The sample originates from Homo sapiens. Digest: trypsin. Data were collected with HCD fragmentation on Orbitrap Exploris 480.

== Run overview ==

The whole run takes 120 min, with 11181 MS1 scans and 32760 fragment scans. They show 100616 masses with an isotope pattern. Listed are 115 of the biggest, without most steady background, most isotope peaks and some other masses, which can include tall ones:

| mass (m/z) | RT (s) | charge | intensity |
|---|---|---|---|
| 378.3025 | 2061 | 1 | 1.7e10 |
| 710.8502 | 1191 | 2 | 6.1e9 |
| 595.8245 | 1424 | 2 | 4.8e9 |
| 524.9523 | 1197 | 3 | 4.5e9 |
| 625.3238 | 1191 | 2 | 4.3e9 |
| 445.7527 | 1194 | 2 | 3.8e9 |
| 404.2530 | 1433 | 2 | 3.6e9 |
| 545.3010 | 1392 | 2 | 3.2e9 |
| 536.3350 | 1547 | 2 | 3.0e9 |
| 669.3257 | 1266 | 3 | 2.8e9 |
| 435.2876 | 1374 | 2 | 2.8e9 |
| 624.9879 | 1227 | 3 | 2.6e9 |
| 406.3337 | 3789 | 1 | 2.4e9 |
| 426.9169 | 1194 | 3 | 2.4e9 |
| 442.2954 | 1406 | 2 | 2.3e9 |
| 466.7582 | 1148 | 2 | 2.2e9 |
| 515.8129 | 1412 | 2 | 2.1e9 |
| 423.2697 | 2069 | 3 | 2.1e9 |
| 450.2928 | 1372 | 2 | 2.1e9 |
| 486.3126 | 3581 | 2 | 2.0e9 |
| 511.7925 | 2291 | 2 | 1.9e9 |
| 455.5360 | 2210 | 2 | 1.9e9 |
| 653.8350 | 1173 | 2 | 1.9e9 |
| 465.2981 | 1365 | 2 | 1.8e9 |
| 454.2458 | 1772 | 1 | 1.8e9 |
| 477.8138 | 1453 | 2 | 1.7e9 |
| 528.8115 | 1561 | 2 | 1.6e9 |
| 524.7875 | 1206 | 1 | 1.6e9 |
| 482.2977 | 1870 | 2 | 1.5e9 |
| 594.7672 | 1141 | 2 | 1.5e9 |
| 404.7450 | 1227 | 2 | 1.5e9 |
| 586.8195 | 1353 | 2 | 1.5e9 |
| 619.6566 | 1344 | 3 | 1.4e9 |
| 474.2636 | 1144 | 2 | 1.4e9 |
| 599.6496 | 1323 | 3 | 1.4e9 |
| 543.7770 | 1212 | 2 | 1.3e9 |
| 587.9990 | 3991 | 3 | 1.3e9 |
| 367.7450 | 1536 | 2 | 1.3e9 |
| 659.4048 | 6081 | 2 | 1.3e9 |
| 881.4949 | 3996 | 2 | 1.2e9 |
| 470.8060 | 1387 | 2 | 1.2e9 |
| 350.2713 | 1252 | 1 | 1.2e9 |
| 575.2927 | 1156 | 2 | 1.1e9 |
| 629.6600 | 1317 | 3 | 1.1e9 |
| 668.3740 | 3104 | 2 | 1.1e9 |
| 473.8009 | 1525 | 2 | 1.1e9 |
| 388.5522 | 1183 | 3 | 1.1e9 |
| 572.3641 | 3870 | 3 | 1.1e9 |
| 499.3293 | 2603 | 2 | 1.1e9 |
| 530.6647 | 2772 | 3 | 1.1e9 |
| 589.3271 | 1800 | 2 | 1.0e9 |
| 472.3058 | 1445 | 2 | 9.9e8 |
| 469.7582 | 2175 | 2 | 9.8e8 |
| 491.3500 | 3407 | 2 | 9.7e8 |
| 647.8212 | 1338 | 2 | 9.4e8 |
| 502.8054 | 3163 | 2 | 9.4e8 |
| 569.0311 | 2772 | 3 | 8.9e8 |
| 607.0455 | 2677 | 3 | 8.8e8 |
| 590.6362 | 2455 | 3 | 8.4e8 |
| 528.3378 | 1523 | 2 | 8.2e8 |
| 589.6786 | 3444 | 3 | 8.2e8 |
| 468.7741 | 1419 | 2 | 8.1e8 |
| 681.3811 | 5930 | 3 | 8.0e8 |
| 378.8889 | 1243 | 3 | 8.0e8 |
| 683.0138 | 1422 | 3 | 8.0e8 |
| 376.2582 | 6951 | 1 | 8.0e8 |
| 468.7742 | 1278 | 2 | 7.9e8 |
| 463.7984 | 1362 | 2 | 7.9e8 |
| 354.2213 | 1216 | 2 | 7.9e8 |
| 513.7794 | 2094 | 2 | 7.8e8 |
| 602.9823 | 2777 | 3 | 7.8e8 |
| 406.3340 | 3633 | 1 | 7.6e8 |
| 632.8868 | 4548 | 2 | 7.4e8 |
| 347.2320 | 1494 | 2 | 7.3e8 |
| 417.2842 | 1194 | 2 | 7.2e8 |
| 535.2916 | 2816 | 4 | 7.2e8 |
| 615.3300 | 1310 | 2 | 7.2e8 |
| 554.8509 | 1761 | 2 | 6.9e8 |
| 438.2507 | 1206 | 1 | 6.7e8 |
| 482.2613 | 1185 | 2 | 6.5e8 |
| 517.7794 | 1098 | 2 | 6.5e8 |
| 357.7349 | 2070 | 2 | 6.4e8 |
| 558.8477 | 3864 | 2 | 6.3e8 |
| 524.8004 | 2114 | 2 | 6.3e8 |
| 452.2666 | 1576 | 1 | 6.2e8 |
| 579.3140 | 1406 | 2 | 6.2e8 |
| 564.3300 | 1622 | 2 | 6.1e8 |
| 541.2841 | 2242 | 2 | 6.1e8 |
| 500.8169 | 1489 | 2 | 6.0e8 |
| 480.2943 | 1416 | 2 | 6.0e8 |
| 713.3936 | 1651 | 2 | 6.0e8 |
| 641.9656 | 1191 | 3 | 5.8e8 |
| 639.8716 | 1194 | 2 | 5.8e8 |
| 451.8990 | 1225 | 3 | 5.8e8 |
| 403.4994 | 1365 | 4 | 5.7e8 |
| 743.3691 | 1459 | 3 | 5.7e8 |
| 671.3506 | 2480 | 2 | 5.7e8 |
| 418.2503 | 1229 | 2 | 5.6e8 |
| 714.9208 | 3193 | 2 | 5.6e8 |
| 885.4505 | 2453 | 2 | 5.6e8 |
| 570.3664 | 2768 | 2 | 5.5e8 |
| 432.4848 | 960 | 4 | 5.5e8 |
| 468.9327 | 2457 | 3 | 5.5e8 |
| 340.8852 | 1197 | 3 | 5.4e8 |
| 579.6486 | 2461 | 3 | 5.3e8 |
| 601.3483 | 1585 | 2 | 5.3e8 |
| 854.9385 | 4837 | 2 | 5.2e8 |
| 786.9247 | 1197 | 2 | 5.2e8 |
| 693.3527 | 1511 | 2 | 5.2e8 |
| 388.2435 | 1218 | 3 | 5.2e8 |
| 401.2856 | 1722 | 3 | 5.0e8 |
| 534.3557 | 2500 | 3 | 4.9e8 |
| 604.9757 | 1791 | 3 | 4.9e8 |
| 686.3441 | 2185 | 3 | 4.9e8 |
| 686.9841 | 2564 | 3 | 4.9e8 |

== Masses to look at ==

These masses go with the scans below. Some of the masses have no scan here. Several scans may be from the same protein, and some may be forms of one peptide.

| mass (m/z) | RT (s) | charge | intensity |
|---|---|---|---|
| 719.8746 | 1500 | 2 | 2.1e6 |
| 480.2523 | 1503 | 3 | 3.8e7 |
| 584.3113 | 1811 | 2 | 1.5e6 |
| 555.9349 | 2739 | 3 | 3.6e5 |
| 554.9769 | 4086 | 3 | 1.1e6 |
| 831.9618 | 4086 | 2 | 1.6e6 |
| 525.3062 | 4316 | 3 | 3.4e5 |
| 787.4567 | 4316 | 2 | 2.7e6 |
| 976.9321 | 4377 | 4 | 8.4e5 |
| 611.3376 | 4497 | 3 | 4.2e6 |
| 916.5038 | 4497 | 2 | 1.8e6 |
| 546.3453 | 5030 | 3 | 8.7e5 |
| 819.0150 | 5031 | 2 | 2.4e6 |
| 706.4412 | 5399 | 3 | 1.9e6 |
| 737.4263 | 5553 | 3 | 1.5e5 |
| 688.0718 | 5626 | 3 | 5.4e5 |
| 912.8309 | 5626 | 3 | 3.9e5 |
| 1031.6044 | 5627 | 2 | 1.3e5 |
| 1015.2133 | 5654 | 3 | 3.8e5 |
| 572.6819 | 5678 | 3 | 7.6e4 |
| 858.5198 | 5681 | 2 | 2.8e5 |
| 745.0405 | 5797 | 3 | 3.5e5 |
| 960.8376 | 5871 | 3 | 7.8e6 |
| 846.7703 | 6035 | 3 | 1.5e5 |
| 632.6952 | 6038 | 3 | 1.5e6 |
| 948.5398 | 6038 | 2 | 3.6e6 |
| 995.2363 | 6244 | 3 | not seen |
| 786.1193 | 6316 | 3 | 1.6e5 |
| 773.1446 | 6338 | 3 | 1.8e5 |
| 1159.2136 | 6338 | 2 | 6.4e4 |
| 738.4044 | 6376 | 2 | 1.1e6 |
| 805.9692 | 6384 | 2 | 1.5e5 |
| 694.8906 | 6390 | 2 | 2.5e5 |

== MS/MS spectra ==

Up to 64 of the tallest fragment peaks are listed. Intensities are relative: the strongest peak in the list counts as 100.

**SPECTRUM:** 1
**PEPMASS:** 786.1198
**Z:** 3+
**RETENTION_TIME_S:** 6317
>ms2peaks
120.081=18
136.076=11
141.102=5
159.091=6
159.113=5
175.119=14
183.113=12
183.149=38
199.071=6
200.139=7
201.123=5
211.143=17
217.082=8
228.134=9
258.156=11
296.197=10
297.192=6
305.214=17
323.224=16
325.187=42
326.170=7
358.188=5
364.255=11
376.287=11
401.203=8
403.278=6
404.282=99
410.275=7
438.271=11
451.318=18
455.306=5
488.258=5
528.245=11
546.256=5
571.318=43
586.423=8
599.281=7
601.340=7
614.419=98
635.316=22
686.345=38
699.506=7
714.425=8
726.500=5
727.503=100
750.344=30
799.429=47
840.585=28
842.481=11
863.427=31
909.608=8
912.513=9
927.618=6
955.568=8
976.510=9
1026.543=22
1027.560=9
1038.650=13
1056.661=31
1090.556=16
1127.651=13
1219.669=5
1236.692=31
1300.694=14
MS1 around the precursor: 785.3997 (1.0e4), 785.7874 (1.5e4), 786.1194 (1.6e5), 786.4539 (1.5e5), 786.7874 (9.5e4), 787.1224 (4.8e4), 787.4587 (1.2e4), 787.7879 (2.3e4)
Peptide candidates:
1. (tmtpro)-VPLLLSEPINIIDALEM(ox)R: 0.99
Interpreted peaks: 175.119 [y1], 635.316 [y5], 750.344 [y6], 863.427 [y7], 976.510 [y8], 1090.556 [y9], 1300.694 [y11], 404.282 [b1], 614.419 [b3], 727.503 [b4], 840.585 [b5], 927.618 [b6], 1056.661 [b7], 258.156 [y2-CH4SO], 571.318 [y5-CH4SO], 686.345 [y6-CH4SO], 799.429 [y7-CH4SO], 912.513 [y8-CH4SO], 1236.692 [y11-CH4SO], 909.608 [b6-H2O], 1038.650 [b7-H2O], 376.287 [a1], 586.423 [a3], 699.506 [a4], 183.113 [LS-H2O internal], 183.149 [PL-CO internal], 199.071 [SE-H2O internal], 200.139 [IN-CO internal], 201.123 [LS internal], 211.143 [PL internal], 217.082 [SE internal], 228.134 [IN internal], 325.187 [PIN internal], 438.271 [PINI internal], 305.214 [tag ion]

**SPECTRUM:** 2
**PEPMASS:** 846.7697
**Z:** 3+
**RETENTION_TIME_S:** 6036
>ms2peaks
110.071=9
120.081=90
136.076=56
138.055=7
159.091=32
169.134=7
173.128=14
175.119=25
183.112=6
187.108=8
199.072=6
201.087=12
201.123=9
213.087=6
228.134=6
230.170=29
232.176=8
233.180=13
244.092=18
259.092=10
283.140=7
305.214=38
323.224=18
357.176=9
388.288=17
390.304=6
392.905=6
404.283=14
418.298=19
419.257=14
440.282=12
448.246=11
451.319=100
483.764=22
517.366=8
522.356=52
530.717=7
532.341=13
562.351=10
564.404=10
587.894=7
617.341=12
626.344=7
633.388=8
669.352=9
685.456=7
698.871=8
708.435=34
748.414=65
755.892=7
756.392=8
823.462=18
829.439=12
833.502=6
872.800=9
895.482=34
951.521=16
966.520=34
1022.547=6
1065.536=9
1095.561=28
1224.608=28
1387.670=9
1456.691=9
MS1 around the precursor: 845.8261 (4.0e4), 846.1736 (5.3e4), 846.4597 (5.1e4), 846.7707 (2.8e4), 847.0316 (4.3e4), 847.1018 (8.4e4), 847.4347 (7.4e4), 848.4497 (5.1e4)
Peptide candidates:
1. (tmtpro)-NLTDFAEQ(deam)YSIQDWAK(tmtpro): 0.99
Interpreted peaks: 451.319 [y1], 522.356 [y2], 708.435 [y3], 823.462 [y4], 951.521 [y5], 419.257 [b1], 532.341 [b2], 633.388 [b3], 748.414 [b4], 895.482 [b5], 966.520 [b6], 1095.561 [b7], 1224.608 [b8], 1387.670 [b9], 1456.691 [b10-H2O], 173.128 [SI-CO internal], 183.112 [SI-H2O internal], 201.087 [AE internal], 201.123 [SI internal], 244.092 [QD internal], 259.092 [EQ(deam) internal], 357.176 [IQD internal], 120.081 [imm F], 136.076 [imm Y], 159.091 [imm W], 305.214 [tag ion]

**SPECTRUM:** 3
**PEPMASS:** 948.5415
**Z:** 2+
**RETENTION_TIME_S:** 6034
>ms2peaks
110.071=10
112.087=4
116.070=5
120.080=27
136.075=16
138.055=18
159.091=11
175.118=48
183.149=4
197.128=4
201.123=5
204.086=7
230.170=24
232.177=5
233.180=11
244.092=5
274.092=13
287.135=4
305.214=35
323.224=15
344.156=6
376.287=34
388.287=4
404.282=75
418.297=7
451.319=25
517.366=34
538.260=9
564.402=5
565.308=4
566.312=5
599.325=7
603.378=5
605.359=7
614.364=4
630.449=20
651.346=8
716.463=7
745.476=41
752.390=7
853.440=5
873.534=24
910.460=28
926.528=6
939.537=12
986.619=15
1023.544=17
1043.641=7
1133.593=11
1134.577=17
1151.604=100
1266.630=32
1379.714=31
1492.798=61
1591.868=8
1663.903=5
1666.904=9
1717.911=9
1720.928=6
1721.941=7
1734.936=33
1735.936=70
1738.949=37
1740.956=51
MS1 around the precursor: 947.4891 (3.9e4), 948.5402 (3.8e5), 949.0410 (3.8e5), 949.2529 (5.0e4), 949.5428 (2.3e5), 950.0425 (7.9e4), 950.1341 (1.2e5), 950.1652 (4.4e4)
Peptide candidates:
1. (tmtpro)-VLLDQLGTTISFER: 0.99
Interpreted peaks: 175.118 [y1], 538.260 [y4], 651.346 [y5], 752.390 [y6], 853.440 [y7], 910.460 [y8], 1023.544 [y9], 1151.604 [y10], 1266.630 [y11], 1379.714 [y12], 1492.798 [y13], 404.282 [b1], 517.366 [b2], 630.449 [b3], 745.476 [b4], 873.534 [b5], 986.619 [b6], 1043.641 [b7], 287.135 [y2-NH3], 1133.593 [y10-H2O], 1134.577 [y10-NH3], 376.287 [a1], 939.537 [precursor-H2O++], 201.123 [IS internal], 244.092 [DQ internal], 112.087 [imm R-NH3], 120.080 [imm F], 305.214 [tag ion]

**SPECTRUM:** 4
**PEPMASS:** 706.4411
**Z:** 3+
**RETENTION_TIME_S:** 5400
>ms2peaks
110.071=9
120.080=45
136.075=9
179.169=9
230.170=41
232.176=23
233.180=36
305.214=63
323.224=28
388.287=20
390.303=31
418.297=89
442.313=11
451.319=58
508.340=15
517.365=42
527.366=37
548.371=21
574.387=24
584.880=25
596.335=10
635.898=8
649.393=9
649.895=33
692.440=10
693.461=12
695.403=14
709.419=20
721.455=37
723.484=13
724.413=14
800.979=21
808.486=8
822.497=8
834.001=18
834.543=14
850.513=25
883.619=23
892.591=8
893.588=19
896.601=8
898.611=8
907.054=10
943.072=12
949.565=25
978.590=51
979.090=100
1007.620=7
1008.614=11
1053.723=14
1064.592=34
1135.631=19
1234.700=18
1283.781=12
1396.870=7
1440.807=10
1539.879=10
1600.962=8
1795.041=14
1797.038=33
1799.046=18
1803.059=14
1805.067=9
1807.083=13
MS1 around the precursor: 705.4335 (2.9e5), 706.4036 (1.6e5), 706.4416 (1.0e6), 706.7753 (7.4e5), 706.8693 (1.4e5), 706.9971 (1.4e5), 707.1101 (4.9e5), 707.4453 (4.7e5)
Peptide candidates:
1. (tmtpro)-LVGFIDDAVK(tmtpro)K(tmtpro): 0.99
Interpreted peaks: 451.319 [y1], 883.619 [y2], 442.313 [y2++], 1053.723 [y4], 527.366 [y4++], 584.880 [y5++], 1283.781 [y6], 1396.870 [y7], 1600.962 [y9], 800.979 [y9++], 850.513 [y10++], 418.297 [b1], 517.365 [b2], 574.387 [b3], 721.455 [b4], 834.543 [b5], 949.565 [b6], 1064.592 [b7], 1135.631 [b8], 1234.700 [b9], 834.001 [b10++], 390.303 [a1], 693.461 [a4], 120.080 [imm F], 305.214 [tag ion]

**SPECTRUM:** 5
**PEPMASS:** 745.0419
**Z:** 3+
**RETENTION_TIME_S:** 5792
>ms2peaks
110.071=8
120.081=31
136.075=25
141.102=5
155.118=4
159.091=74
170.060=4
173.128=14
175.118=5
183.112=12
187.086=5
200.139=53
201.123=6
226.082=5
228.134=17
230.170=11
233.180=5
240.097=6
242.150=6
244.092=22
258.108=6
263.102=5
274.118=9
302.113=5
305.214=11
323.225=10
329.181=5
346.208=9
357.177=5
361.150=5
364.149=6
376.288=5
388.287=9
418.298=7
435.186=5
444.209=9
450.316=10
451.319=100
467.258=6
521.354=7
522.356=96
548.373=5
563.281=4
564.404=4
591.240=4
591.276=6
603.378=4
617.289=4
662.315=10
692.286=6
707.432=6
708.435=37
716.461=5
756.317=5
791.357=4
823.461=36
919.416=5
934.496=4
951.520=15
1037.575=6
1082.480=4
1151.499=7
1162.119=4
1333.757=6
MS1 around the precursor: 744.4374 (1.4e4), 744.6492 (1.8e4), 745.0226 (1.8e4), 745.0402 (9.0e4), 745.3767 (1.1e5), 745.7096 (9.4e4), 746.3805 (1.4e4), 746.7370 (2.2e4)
Compared with scan 2, the neutral mass is about 305.18 Da lighter. The peaks in common include that scan's y1, y2, y3, y4 and y5. Shifted by that mass: that scan's b8 to 919.416, b9 to 1082.480.
Peptide candidates:
1. NLTDFAEQYSIQDWAK(tmtpro): 0.99
Interpreted peaks: 451.319 [y1], 522.356 [y2], 708.435 [y3], 823.461 [y4], 951.520 [y5], 228.134 [b2], 329.181 [b3], 444.209 [b4], 591.276 [b5], 662.315 [b6], 791.357 [b7], 919.416 [b8], 1082.480 [b9], 346.208 [y3-NH3++], 934.496 [y5-NH3], 467.258 [y5-H2O++], 1151.499 [b10-H2O], 200.139 [a2], 563.281 [a5], 173.128 [SI-CO internal], 183.112 [SI-H2O internal], 201.123 [SI internal], 240.097 [EQ-H2O internal], 242.150 [IQ internal], 244.092 [QD internal], 258.108 [EQ internal], 263.102 [DF internal], 274.118 [DW-CO internal], 302.113 [DW internal], 357.177 [IQD internal], 364.149 [TDF internal], 435.186 [TDFA internal], 120.081 [imm F], 136.075 [imm Y], 159.091 [imm W], 305.214 [tag ion]

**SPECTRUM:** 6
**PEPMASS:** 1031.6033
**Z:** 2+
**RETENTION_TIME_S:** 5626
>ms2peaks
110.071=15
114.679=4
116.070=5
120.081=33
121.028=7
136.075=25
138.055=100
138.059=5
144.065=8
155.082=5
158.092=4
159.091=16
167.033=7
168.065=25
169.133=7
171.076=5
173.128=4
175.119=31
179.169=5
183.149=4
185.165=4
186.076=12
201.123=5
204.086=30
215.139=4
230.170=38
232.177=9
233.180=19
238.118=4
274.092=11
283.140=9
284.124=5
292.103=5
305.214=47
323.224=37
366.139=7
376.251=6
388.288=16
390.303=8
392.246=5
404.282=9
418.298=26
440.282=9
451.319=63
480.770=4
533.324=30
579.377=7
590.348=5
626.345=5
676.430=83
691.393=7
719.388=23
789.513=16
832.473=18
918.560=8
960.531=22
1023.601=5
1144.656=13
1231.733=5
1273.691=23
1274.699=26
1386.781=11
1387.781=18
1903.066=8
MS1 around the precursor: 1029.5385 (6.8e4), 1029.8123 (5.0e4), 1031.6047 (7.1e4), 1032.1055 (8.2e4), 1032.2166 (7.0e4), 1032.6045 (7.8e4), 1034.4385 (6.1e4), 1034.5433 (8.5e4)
Peptide candidates:
1. (tmtpro)-LN(deam)GEIQALELPQK(tmtpro): 0.99
Interpreted peaks: 451.319 [y1], 579.377 [y2], 676.430 [y3], 789.513 [y4], 918.560 [y5], 418.298 [b1], 533.324 [b2], 590.348 [b3], 719.388 [b4], 832.473 [b5], 960.531 [b6], 1144.656 [b8], 1273.691 [b9], 1386.781 [b10], 390.303 [a1], 691.393 [a4], 305.214 [tag ion], 1274.699 [b9 M+1], 1387.781 [b10 M+1]

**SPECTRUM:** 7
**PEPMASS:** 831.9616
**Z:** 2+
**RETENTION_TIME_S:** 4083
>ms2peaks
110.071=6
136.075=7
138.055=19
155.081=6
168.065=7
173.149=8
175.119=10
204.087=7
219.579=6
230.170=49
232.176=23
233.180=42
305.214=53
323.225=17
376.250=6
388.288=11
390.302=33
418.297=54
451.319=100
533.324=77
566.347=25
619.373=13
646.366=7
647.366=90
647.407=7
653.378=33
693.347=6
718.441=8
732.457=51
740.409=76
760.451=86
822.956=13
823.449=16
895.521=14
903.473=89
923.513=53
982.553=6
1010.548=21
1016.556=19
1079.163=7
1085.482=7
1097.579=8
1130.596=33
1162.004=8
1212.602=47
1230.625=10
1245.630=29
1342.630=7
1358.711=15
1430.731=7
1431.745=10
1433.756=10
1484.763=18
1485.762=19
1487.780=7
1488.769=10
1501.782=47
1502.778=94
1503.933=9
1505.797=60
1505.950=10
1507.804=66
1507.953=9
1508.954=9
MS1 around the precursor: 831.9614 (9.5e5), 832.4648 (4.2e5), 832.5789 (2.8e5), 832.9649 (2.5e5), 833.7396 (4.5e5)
Peptide candidates:
1. (tmtpro)-LDNIYSSDK(tmtpro): 0.99
Interpreted peaks: 451.319 [y1], 566.347 [y2], 653.378 [y3], 740.409 [y4], 903.473 [y5], 1016.556 [y6], 1130.596 [y7], 1245.630 [y8], 418.297 [b1], 533.324 [b2], 647.366 [b3], 760.451 [b4], 923.513 [b5], 1010.548 [b6], 1097.579 [b7], 1212.602 [b8], 390.302 [a1], 619.373 [a3], 732.457 [a4], 895.521 [a5], 982.553 [a6], 822.956 [precursor-H2O++], 823.449 [precursor-NH3++], 136.075 [imm Y], 305.214 [tag ion]

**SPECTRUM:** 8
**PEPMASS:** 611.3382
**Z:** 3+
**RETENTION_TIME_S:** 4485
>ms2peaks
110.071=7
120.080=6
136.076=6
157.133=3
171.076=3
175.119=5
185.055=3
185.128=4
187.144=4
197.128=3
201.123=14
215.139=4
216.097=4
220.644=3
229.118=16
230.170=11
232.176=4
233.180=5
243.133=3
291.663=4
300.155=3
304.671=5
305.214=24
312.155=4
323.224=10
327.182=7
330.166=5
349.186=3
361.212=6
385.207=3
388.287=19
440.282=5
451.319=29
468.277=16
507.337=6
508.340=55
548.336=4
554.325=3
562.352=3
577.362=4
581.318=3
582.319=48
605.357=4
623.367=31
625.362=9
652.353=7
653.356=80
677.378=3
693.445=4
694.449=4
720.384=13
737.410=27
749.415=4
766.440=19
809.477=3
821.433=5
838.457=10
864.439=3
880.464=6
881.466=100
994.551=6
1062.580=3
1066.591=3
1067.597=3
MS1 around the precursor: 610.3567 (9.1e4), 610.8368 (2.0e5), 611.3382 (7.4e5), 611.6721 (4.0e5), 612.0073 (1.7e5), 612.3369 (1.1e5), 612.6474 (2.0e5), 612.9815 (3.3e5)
Peptide candidates:
1. (tmtpro)-YNALDLTNN(deam)GK(tmtpro): 0.99
Interpreted peaks: 451.319 [y1], 508.340 [y2], 623.367 [y3], 737.410 [y4], 838.457 [y5], 468.277 [b1], 582.319 [b2], 653.356 [b3], 766.440 [b4], 881.466 [b5], 994.551 [b6], 605.357 [y3-H2O], 720.384 [y4-NH3], 821.433 [y5-NH3], 749.415 [b4-NH3], 864.439 [b5-NH3], 440.282 [a1], 554.325 [a2], 625.362 [a3], 157.133 [AL-CO internal], 185.128 [AL internal], 187.144 [LT-CO internal], 197.128 [LT-H2O internal], 201.123 [LD-CO internal], 215.139 [LT internal], 216.097 [TN internal], 229.118 [LD internal], 300.155 [ALD internal], 312.155 [DLT-H2O internal], 330.166 [DLT internal], 136.076 [imm Y], 305.214 [tag ion]

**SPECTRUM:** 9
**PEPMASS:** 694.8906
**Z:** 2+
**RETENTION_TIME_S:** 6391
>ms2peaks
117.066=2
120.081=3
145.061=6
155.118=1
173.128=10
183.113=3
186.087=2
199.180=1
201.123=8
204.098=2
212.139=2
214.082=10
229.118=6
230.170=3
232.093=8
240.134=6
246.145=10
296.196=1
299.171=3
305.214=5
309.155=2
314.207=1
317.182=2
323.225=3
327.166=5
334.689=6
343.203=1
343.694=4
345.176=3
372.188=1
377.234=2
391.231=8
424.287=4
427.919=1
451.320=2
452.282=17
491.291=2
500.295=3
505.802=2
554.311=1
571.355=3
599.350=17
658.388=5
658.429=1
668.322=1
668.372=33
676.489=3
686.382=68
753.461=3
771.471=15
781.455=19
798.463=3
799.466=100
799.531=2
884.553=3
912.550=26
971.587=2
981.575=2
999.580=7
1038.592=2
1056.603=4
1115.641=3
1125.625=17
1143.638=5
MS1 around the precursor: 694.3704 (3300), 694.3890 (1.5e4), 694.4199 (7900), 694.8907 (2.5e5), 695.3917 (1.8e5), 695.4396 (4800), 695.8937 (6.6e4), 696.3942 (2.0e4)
Peptide candidates:
1. (tmtpro)-FFSLLSGSLN: 0.99
Interpreted peaks: 246.145 [y2], 452.282 [b1], 599.350 [b2], 686.382 [b3], 799.466 [b4], 912.550 [b5], 999.580 [b6], 1056.603 [b7], 1143.638 [b8], 229.118 [y2-NH3], 372.188 [y4-H2O], 668.372 [b3-H2O], 781.455 [b4-H2O], 981.575 [b6-H2O], 1038.592 [b7-H2O], 1125.625 [b8-H2O], 424.287 [a1], 571.355 [a2], 658.388 [a3], 771.471 [a4], 884.553 [a5], 971.587 [a6], 1115.641 [a8], 117.066 [SG-CO internal], 145.061 [SG internal], 173.128 [SL-CO internal], 183.113 [SL-H2O internal], 201.123 [SL internal], 214.082 [SGS-H2O internal], 232.093 [SGS internal], 296.196 [SLL-H2O internal], 314.207 [SLL internal], 345.176 [LSGS internal], 120.081 [imm F], 305.214 [tag ion]

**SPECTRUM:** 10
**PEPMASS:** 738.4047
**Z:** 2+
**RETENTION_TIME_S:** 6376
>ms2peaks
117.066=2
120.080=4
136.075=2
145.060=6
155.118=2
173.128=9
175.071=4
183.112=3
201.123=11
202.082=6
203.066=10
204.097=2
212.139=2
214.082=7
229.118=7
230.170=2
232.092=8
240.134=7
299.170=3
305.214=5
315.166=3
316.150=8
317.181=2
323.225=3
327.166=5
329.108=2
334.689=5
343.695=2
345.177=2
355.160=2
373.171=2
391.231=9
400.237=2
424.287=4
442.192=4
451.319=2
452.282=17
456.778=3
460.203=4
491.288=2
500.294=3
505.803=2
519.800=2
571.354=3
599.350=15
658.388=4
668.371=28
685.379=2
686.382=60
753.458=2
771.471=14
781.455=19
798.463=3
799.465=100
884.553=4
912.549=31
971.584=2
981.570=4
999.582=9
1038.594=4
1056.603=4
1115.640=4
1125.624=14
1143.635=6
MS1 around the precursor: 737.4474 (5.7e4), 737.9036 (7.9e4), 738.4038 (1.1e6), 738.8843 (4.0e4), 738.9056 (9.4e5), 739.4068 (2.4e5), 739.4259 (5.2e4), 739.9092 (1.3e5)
Relative to scan 9, this peptide measures about 87.03 Da heavier. Recurring here: that scan's b1, b2, b3, b4, b5, b6, b7 and b8.
Peptide candidates:
1. (tmtpro)-FFSLLSGSLNS: 0.99
Interpreted peaks: 452.282 [b1], 599.350 [b2], 686.382 [b3], 799.465 [b4], 912.549 [b5], 999.582 [b6], 1056.603 [b7], 1143.635 [b8], 202.082 [y2-H2O], 203.066 [y2-NH3], 315.166 [y3-H2O], 316.150 [y3-NH3], 460.203 [y5-NH3], 668.371 [b3-H2O], 781.455 [b4-H2O], 981.570 [b6-H2O], 1038.594 [b7-H2O], 1125.624 [b8-H2O], 424.287 [a1], 571.354 [a2], 658.388 [a3], 771.471 [a4], 884.553 [a5], 971.584 [a6], 1115.640 [a8], 117.066 [SG-CO internal], 145.060 [SG internal], 173.128 [SL-CO internal], 183.112 [SL-H2O internal], 201.123 [SL internal], 214.082 [SGS-H2O internal], 232.092 [SGS internal], 345.177 [LSGS internal], 120.080 [imm F], 305.214 [tag ion]

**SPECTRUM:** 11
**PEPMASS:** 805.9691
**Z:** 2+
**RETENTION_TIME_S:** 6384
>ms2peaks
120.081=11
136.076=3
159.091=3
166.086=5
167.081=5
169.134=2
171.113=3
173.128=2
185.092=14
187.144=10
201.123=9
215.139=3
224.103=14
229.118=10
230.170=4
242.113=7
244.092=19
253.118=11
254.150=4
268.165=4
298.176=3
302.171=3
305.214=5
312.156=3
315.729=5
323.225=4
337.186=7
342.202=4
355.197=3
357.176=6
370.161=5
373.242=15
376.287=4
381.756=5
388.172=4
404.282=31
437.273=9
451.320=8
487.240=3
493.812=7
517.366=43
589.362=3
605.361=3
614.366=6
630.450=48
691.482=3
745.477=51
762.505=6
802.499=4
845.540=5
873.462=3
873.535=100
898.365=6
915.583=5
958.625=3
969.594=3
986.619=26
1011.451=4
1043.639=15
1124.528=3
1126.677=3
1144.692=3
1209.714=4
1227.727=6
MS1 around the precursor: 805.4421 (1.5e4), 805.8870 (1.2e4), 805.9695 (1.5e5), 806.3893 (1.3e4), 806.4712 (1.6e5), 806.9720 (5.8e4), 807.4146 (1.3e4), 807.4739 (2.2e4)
Against scan 3, the neutral mass is about 285.14 Da lighter. Recurring here: scan 3's b1, b2, b3, b4, b5, b6 and b7. Shifted by that mass: that scan's y4 to 253.118 (y2 here).
Peptide candidates:
1. (tmtpro)-VLLDQLGTTISF: 0.99
Interpreted peaks: 166.086 [y1], 253.118 [y2], 404.282 [b1], 517.366 [b2], 630.450 [b3], 745.477 [b4], 873.535 [b5], 986.619 [b6], 1043.639 [b7], 1144.692 [b8], 969.594 [b6-NH3], 1126.677 [b8-H2O], 1227.727 [b9-H2O], 376.287 [a1], 845.540 [a5], 958.625 [a6], 171.113 [LG internal], 173.128 [IS-CO internal], 187.144 [TI-CO internal], 201.123 [IS internal], 215.139 [TI internal], 229.118 [LD internal], 244.092 [DQ internal], 302.171 [TIS internal], 342.202 [LLD internal], 357.176 [LDQ internal], 120.081 [imm F], 305.214 [tag ion]

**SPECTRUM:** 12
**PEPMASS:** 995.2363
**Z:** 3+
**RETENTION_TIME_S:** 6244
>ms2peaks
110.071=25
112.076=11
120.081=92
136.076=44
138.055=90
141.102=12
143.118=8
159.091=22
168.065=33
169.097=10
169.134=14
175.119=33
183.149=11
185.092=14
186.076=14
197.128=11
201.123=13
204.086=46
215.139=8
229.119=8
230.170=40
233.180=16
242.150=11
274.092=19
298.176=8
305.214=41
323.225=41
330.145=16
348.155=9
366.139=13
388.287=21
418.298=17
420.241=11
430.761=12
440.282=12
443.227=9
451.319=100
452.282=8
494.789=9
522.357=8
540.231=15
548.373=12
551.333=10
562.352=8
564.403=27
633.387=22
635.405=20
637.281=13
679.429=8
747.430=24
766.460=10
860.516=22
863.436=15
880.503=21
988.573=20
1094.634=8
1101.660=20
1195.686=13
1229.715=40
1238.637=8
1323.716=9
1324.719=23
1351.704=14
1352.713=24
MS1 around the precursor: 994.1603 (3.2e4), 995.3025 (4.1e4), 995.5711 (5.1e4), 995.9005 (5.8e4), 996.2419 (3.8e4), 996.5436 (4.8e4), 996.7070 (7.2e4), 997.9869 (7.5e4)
Peptide candidates:
1. (tmtpro)-QTVNLQLQPYSLVTTLNSDLK(tmtpro): 0.99
Interpreted peaks: 451.319 [y1], 564.403 [y2], 679.429 [y3], 766.460 [y4], 880.503 [y5], 1094.634 [y7], 1195.686 [y8], 633.387 [b3], 747.430 [b4], 860.516 [b5], 988.573 [b6], 1101.660 [b7], 1229.715 [b8], 330.145 [PYS-H2O internal], 348.155 [PYS internal], 136.076 [imm Y], 305.214 [tag ion]

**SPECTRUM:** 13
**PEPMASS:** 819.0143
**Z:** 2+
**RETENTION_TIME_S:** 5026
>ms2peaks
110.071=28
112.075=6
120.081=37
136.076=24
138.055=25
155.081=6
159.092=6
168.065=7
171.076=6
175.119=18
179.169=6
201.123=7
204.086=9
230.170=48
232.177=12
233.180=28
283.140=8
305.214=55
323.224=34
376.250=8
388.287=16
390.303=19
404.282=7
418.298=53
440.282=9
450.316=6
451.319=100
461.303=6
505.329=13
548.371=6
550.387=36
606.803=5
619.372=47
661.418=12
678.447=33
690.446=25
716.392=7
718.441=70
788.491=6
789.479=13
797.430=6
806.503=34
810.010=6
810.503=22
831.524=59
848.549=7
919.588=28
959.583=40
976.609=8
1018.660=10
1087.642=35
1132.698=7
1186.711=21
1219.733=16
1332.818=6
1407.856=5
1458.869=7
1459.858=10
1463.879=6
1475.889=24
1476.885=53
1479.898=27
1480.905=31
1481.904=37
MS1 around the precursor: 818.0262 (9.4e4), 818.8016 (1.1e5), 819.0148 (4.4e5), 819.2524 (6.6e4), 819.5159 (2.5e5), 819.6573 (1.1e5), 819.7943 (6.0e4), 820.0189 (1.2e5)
Peptide candidates:
1. (tmtpro)-LSNVLQQVK(tmtpro): 0.99
Interpreted peaks: 451.319 [y1], 550.387 [y2], 678.447 [y3], 806.503 [y4], 919.588 [y5], 1018.660 [y6], 1132.698 [y7], 1219.733 [y8], 418.298 [b1], 505.329 [b2], 619.372 [b3], 718.441 [b4], 831.524 [b5], 959.583 [b6], 1087.642 [b7], 1186.711 [b8], 661.418 [y3-NH3], 788.491 [y4-H2O], 789.479 [y4-NH3], 390.303 [a1], 690.446 [a4], 810.010 [precursor-H2O++], 810.503 [precursor-NH3++], 305.214 [tag ion]

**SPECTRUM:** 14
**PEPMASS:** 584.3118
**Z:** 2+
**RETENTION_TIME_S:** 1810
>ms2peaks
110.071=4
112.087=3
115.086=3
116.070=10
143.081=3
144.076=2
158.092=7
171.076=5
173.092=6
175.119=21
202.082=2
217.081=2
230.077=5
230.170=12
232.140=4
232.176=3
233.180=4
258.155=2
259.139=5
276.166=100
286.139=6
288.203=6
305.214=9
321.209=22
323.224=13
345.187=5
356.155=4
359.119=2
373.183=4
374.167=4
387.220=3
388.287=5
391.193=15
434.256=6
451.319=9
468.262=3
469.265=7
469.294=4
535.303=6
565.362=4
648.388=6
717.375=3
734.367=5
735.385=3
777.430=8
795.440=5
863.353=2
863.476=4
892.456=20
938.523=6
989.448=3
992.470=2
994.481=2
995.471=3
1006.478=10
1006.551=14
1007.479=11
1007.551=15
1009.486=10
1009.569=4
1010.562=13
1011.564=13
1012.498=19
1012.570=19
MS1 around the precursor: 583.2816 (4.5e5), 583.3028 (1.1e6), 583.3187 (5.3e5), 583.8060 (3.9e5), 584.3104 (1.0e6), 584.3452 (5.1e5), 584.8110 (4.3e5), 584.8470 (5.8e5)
Peptide candidates:
1. (tmtpro)-ETLEDTR: 0.99
Interpreted peaks: 175.119 [y1], 276.166 [y2], 391.193 [y3], 734.367 [y6], 434.256 [b1], 535.303 [b2], 648.388 [b3], 777.430 [b4], 892.456 [b5], 158.092 [y1-NH3], 258.155 [y2-H2O], 259.139 [y2-NH3], 373.183 [y3-H2O], 374.167 [y3-NH3], 112.087 [imm R-NH3], 305.214 [tag ion]

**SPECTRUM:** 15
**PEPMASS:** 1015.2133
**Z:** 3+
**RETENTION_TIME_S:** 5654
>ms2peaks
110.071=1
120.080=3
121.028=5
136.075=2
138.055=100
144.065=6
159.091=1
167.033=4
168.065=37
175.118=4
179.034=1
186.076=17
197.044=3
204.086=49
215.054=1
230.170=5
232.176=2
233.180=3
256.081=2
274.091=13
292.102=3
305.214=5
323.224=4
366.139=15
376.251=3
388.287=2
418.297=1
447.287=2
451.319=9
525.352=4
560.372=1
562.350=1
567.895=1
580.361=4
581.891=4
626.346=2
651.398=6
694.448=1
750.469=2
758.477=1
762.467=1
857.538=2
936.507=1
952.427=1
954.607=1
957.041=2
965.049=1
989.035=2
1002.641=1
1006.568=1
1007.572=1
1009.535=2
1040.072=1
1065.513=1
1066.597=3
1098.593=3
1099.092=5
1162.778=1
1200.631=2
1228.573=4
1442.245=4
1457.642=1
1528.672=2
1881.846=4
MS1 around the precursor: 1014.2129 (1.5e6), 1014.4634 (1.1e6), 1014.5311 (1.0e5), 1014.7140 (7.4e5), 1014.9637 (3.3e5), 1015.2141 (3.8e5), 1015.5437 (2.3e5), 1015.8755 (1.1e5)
Peptide candidates:
1. (tmtpro)-AALGK(tmtpro)LPQQANDYLNSFNWER: 0.90
Interpreted peaks: 175.118 [y1], 952.427 [y7], 1065.513 [y8], 1228.573 [y9], 1457.642 [y11], 1528.672 [y12], 1881.846 [y15], 376.251 [b1], 447.287 [b2], 560.372 [b3], 525.352 [b5++], 1162.778 [b6], 581.891 [b6++], 694.448 [b8++], 758.477 [b9++], 1009.535 [precursor-NH3+++], 120.080 [imm F], 136.075 [imm Y], 159.091 [imm W], 305.214 [tag ion]

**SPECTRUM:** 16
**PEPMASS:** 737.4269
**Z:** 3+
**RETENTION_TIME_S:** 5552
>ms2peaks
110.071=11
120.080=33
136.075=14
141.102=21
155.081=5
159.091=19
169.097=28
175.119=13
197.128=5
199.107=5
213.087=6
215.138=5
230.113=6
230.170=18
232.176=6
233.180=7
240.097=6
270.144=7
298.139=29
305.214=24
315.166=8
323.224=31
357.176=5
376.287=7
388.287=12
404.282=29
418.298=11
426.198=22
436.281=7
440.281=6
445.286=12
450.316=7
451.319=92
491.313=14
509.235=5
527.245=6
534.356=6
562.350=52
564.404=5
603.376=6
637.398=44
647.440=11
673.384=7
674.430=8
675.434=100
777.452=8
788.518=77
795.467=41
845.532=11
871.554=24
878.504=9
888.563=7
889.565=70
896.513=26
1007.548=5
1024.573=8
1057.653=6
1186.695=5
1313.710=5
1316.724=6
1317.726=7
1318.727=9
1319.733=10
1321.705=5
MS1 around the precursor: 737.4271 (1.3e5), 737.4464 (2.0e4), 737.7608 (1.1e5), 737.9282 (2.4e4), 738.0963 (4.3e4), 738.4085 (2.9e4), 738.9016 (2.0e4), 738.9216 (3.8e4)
Peptide candidates:
1. (tmtpro)-VSALLTPAEQTGTWK(tmtpro): 0.99
Interpreted peaks: 451.319 [y1], 637.398 [y2], 795.467 [y4], 896.513 [y5], 1024.573 [y6], 1321.705 [y9], 404.282 [b1], 491.313 [b2], 562.350 [b3], 675.434 [b4], 788.518 [b5], 889.565 [b6], 1057.653 [b8], 1186.695 [b9], 777.452 [y4-H2O], 878.504 [y5-H2O], 1007.548 [y6-NH3], 871.554 [b6-H2O], 376.287 [a1], 534.356 [a3], 647.440 [a4], 141.102 [PA-CO internal], 169.097 [PA internal], 197.128 [LT-H2O internal], 199.107 [TP internal], 215.138 [LT internal], 230.113 [QT internal], 270.144 [TPA internal], 298.139 [PAE internal], 426.198 [PAEQ internal], 527.245 [PAEQT internal], 159.091 [imm W], 305.214 [tag ion]

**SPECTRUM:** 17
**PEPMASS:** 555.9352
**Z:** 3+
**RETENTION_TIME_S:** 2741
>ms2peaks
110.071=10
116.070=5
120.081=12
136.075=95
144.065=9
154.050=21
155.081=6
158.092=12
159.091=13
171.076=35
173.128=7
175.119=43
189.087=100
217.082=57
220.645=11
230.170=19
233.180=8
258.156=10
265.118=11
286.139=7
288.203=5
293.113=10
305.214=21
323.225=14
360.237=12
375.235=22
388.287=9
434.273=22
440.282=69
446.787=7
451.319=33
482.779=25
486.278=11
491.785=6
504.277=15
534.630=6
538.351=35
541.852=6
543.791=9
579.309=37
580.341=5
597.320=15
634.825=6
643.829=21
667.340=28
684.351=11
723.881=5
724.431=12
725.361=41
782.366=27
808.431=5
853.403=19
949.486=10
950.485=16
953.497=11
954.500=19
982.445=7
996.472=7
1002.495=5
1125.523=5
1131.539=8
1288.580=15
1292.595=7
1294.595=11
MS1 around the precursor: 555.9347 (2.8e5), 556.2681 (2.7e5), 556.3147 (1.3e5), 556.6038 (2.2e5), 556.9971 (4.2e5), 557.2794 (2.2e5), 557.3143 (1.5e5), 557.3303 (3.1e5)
Peptide candidates:
1. (tmtpro)-SEYQ(deam)ADYESLR: 0.90
Interpreted peaks: 175.119 [y1], 288.203 [y2], 375.235 [y3], 504.277 [y4], 667.340 [y5], 782.366 [y6], 853.403 [y7], 982.445 [y8], 684.351 [b3], 158.092 [y1-NH3], 136.075 [imm Y], 305.214 [tag ion]

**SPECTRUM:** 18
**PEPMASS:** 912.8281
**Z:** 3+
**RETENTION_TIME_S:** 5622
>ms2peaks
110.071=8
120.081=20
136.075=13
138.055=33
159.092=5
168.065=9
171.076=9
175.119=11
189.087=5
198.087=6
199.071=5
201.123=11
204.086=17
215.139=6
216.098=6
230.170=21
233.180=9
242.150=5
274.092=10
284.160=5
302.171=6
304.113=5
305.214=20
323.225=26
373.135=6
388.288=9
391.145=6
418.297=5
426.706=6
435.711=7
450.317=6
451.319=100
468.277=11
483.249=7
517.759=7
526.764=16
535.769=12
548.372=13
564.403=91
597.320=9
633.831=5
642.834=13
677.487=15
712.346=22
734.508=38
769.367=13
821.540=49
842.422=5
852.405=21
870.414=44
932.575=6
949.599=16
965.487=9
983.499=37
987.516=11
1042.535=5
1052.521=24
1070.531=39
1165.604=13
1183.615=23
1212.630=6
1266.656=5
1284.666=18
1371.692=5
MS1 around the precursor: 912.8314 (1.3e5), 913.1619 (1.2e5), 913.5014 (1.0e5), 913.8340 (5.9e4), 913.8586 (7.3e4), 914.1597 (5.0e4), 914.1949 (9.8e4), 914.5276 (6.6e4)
Peptide candidates:
1. (tmtpro)-YEDGTLSLTSTSDLQSGIIK(tmtpro): 0.99
Interpreted peaks: 451.319 [y1], 564.403 [y2], 677.487 [y3], 734.508 [y4], 821.540 [y5], 949.599 [y6], 468.277 [b1], 597.320 [b2], 712.346 [b3], 769.367 [b4], 870.414 [b5], 983.499 [b6], 1070.531 [b7], 1183.615 [b8], 1284.666 [b9], 1371.692 [b10], 932.575 [y6-NH3], 852.405 [b5-H2O], 965.487 [b6-H2O], 1052.521 [b7-H2O], 1165.604 [b8-H2O], 1266.656 [b9-H2O], 842.422 [a5], 1042.535 [a7], 171.076 [TS-H2O internal], 189.087 [TS internal], 198.087 [QS-H2O internal], 201.123 [LS internal], 215.139 [TL internal], 216.098 [QS internal], 242.150 [LQ internal], 284.160 [TLS-H2O internal], 302.171 [TLS internal], 304.113 [TSD internal], 391.145 [STSD internal], 136.075 [imm Y], 305.214 [tag ion]

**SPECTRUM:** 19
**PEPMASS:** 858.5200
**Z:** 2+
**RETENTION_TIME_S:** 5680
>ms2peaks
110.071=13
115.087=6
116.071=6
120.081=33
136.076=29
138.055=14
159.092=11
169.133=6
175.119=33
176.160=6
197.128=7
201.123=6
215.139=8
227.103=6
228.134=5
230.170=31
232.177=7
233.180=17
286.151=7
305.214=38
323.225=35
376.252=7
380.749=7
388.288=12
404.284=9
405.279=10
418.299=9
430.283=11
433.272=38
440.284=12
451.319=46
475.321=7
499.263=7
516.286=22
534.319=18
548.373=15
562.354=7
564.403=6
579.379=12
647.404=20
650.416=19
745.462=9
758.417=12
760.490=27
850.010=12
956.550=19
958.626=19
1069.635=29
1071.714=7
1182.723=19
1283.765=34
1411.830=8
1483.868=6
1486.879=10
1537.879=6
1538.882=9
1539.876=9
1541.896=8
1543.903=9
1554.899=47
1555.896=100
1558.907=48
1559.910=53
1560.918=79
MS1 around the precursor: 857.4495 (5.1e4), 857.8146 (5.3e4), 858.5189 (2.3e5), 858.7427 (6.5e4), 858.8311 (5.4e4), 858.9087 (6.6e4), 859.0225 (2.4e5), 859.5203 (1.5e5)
Peptide candidates:
1. (tmtpro)-QTIIVVLENVQR: 0.99
Interpreted peaks: 175.119 [y1], 516.286 [y4], 758.417 [y6], 956.550 [y8], 1069.635 [y9], 1182.723 [y10], 1283.765 [y11], 433.272 [b1], 534.319 [b2], 647.404 [b3], 760.490 [b4], 958.626 [b6], 1071.714 [b7], 286.151 [y2-NH3], 499.263 [y4-NH3], 405.279 [a1], 850.010 [precursor-NH3++], 305.214 [tag ion]

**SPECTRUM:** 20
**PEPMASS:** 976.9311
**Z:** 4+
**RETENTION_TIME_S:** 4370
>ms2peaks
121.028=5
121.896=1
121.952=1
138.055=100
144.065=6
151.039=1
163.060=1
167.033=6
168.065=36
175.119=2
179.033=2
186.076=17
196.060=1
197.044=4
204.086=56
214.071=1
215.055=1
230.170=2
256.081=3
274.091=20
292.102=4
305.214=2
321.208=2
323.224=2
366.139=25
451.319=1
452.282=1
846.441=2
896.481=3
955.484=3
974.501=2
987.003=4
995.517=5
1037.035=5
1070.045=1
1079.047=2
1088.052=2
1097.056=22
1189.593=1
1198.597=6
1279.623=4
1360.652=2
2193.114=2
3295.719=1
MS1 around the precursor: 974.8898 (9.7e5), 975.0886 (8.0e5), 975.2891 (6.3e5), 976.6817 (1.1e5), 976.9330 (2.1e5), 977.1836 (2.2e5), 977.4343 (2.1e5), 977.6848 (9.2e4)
Peptide candidates:
1. (tmtpro)-FN(HexNAc4Hex5NeuAc1)SSYLQGTNQITGR selected as M+1: 0.90
Interpreted peaks: 175.119 [y1], 846.441 [y8], 974.501 [y9], 452.282 [b1], 138.055 [HexNAc fragment], 144.065 [HexNAc fragment], 168.065 [HexNAc-2H2O], 186.076 [HexNAc-H2O], 204.086 [HexNAc], 274.091 [NeuAc-H2O], 292.102 [NeuAc], 366.139 [HexHexNAc], 995.517 [Y0++], 1097.056 [Y1++], 1198.597 [Y2++], 1279.623 [Y3++], 1360.652 [Y4++], 2193.114 [Y1], 305.214 [tag ion]

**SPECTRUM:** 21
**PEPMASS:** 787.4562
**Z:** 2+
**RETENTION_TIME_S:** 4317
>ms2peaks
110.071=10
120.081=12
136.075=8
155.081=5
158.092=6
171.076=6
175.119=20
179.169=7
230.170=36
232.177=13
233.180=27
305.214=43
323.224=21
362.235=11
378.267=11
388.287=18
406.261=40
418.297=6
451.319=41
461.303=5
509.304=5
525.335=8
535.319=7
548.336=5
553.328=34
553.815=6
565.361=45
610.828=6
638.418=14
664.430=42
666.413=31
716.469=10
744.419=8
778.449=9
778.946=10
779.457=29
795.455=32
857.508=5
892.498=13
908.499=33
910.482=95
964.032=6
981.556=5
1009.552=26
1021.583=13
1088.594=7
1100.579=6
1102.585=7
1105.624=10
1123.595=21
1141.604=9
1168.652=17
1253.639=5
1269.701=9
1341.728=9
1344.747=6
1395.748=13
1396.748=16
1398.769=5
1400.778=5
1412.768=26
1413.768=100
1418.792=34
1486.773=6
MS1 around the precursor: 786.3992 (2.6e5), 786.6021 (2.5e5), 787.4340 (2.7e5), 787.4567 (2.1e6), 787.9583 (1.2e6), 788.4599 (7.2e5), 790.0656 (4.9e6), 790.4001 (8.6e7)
Peptide candidates:
1. (tmtpro)-TFIEDVNK(tmtpro): 0.99
Interpreted peaks: 451.319 [y1], 565.361 [y2], 664.430 [y3], 779.457 [y4], 908.499 [y5], 1021.583 [y6], 1168.652 [y7], 406.261 [b1], 553.328 [b2], 666.413 [b3], 795.455 [b4], 910.482 [b5], 1009.552 [b6], 1123.595 [b7], 548.336 [y2-NH3], 535.319 [b2-H2O], 378.267 [a1], 525.335 [a2], 638.418 [a3], 981.556 [a6], 778.449 [precursor-H2O++], 778.946 [precursor-NH3++], 120.081 [imm F], 305.214 [tag ion]

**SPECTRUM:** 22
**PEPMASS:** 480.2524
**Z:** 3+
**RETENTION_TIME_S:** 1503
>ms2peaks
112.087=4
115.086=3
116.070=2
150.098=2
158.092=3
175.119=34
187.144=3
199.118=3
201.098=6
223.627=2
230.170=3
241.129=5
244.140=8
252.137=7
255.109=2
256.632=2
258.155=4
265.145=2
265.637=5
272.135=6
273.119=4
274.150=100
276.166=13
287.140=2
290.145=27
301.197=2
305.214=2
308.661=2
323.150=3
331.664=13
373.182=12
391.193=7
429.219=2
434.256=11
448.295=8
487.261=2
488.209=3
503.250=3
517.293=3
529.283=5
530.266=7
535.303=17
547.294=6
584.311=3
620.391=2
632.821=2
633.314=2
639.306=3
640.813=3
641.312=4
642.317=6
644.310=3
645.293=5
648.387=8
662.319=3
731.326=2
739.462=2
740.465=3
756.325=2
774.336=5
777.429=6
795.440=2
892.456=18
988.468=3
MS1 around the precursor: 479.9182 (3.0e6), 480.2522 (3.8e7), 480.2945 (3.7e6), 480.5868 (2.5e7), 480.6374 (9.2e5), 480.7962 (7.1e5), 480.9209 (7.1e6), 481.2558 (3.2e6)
Against scan 14, the neutral mass is about 271.13 Da heavier. The peaks in common include that scan's b1, b2, b3, b4, b5 and y1. Moved by the same mass: that scan's y2 to 547.294 (y4 here), y3 to 662.319 (y5 here).
Peptide candidates:
1. (tmtpro)-ETLEDTRDR: 0.99
Interpreted peaks: 175.119 [y1], 290.145 [y2], 223.627 [y3++], 547.294 [y4], 274.150 [y4++], 662.319 [y5], 331.664 [y5++], 503.250 [y8++], 434.256 [b1], 535.303 [b2], 648.387 [b3], 777.429 [b4], 892.456 [b5], 632.821 [b8++], 158.092 [y1-NH3], 272.135 [y2-H2O], 273.119 [y2-NH3], 429.219 [y3-NH3], 529.283 [y4-H2O], 530.266 [y4-NH3], 265.145 [y4-H2O++], 265.637 [y4-NH3++], 644.310 [y5-H2O], 645.293 [y5-NH3], 323.150 [y5-NH3++], 774.336 [y6-NH3], 988.468 [y8-NH3], 517.293 [b2-H2O], 620.391 [a3], 258.155 [TR internal], 373.182 [DTR internal], 488.209 [DTRD internal], 112.087 [imm R-NH3], 305.214 [tag ion]

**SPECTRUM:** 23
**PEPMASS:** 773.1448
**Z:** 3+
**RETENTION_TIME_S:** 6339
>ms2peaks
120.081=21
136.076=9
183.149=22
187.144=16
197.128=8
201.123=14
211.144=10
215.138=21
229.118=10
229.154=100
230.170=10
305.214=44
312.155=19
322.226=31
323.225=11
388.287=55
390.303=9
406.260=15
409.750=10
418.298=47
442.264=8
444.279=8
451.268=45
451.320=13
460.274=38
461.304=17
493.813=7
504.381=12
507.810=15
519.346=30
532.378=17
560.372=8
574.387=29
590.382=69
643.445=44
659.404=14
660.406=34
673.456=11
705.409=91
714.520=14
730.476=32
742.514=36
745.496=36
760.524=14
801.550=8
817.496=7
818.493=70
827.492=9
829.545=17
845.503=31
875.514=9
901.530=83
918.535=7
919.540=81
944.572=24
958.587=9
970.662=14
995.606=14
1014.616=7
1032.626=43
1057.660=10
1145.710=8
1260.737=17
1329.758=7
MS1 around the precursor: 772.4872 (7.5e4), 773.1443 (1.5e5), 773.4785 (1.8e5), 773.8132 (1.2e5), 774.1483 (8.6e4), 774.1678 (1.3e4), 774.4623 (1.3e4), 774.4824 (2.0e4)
Peptide candidates:
1. (tmtpro)-TLADLTLLDSPIK(tmtpro)VPL: 0.99
Interpreted peaks: 229.154 [y2], 760.524 [y4], 970.662 [y6], 406.260 [b1], 519.346 [b2], 590.382 [b3], 705.409 [b4], 818.493 [b5], 919.540 [b6], 1032.626 [b7], 1145.710 [b8], 1260.737 [b9], 995.606 [b13++], 211.144 [y2-H2O], 742.514 [y4-H2O], 901.530 [b6-H2O], 1014.616 [b7-H2O], 1329.758 [b10-H2O], 187.144 [LT-CO internal], 197.128 [VP internal], 201.123 [DL-CO internal], 215.138 [LT internal], 229.118 [DL internal], 504.381 [K(tmtpro)V-CO internal], 532.378 [K(tmtpro)V internal], 643.445 [PIK(tmtpro) internal], 730.476 [SPIK(tmtpro) internal], 305.214 [tag ion]

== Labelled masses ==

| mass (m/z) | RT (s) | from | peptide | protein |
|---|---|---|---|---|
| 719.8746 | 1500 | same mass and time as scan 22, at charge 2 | (tmtpro)-ETLEDTRDR | APOB |
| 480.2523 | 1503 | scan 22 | (tmtpro)-ETLEDTRDR | APOB |
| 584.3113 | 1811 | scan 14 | (tmtpro)-ETLEDTR | APOB |
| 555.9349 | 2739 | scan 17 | (tmtpro)-SEYQ(deam)ADYESLR | APOB |
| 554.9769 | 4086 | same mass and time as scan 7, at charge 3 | (tmtpro)-LDNIYSSDK(tmtpro) | APOB |
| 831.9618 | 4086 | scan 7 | (tmtpro)-LDNIYSSDK(tmtpro) | APOB |
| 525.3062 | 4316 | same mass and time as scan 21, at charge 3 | (tmtpro)-TFIEDVNK(tmtpro) | APOB |
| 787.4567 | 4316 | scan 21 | (tmtpro)-TFIEDVNK(tmtpro) | APOB |
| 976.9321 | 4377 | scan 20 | (tmtpro)-FN(HexNAc4Hex5NeuAc1)SSYLQGTNQITGR selected as M+1 | APOB |
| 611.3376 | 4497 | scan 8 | (tmtpro)-YNALDLTNN(deam)GK(tmtpro) | APOB |
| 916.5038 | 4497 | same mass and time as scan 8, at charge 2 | (tmtpro)-YNALDLTNN(deam)GK(tmtpro) | APOB |
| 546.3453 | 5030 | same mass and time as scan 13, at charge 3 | (tmtpro)-LSNVLQQVK(tmtpro) | APOB |
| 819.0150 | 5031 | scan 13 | (tmtpro)-LSNVLQQVK(tmtpro) | APOB |
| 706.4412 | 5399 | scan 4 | (tmtpro)-LVGFIDDAVK(tmtpro)K(tmtpro) | APOB |
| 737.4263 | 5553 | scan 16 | (tmtpro)-VSALLTPAEQTGTWK(tmtpro) | APOB |
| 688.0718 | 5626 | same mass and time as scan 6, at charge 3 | (tmtpro)-LN(deam)GEIQALELPQK(tmtpro) | APOB |
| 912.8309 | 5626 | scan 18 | (tmtpro)-YEDGTLSLTSTSDLQSGIIK(tmtpro) | APOB |
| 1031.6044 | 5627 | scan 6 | (tmtpro)-LN(deam)GEIQALELPQK(tmtpro) | APOB |
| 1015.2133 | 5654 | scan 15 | (tmtpro)-AALGK(tmtpro)LPQQANDYLNSFNWER | APOB |
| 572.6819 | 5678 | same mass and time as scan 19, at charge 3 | (tmtpro)-QTIIVVLENVQR | APOB |
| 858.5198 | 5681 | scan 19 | (tmtpro)-QTIIVVLENVQR | APOB |
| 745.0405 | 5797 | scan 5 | NLTDFAEQYSIQDWAK(tmtpro) | APOB |
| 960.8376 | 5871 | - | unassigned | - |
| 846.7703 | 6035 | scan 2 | (tmtpro)-NLTDFAEQ(deam)YSIQDWAK(tmtpro) | APOB |
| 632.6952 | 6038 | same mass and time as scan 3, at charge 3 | (tmtpro)-VLLDQLGTTISFER | APOB |
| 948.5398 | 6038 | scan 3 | (tmtpro)-VLLDQLGTTISFER | APOB |
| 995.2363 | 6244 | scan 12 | (tmtpro)-QTVNLQLQPYSLVTTLNSDLK(tmtpro) | APOB |
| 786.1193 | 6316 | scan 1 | (tmtpro)-VPLLLSEPINIIDALEM(ox)R | APOB |
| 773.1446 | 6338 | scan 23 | (tmtpro)-TLADLTLLDSPIK(tmtpro)VPL | APOB |
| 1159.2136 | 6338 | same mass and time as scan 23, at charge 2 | (tmtpro)-TLADLTLLDSPIK(tmtpro)VPL | APOB |
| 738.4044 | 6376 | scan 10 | (tmtpro)-FFSLLSGSLNS | APOB |
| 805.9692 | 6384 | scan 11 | (tmtpro)-VLLDQLGTTISF | APOB |
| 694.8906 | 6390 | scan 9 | (tmtpro)-FFSLLSGSLN | APOB |

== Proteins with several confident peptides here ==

- Scans 1, 2, 3, 4, 5, 6, 7, 8, 9, 10, 11, 12, 13, 14, 15, 16, 17, 18, 19, 20, 21, 22 and 23: 22 peptides of Apolipoprotein B-100 (APOB, P04114). These scans cover residues 1522-1556, 1600-1621, 1770-1778, 1782-1813, 1968-1982, 2013-2043, 2086-2097, 2113-2133, 2296-2309, 2377-2385, 2393-2403, 2411-2418, 2450-2462, 2514-2522 and 2560-2575 of its 4563 residues.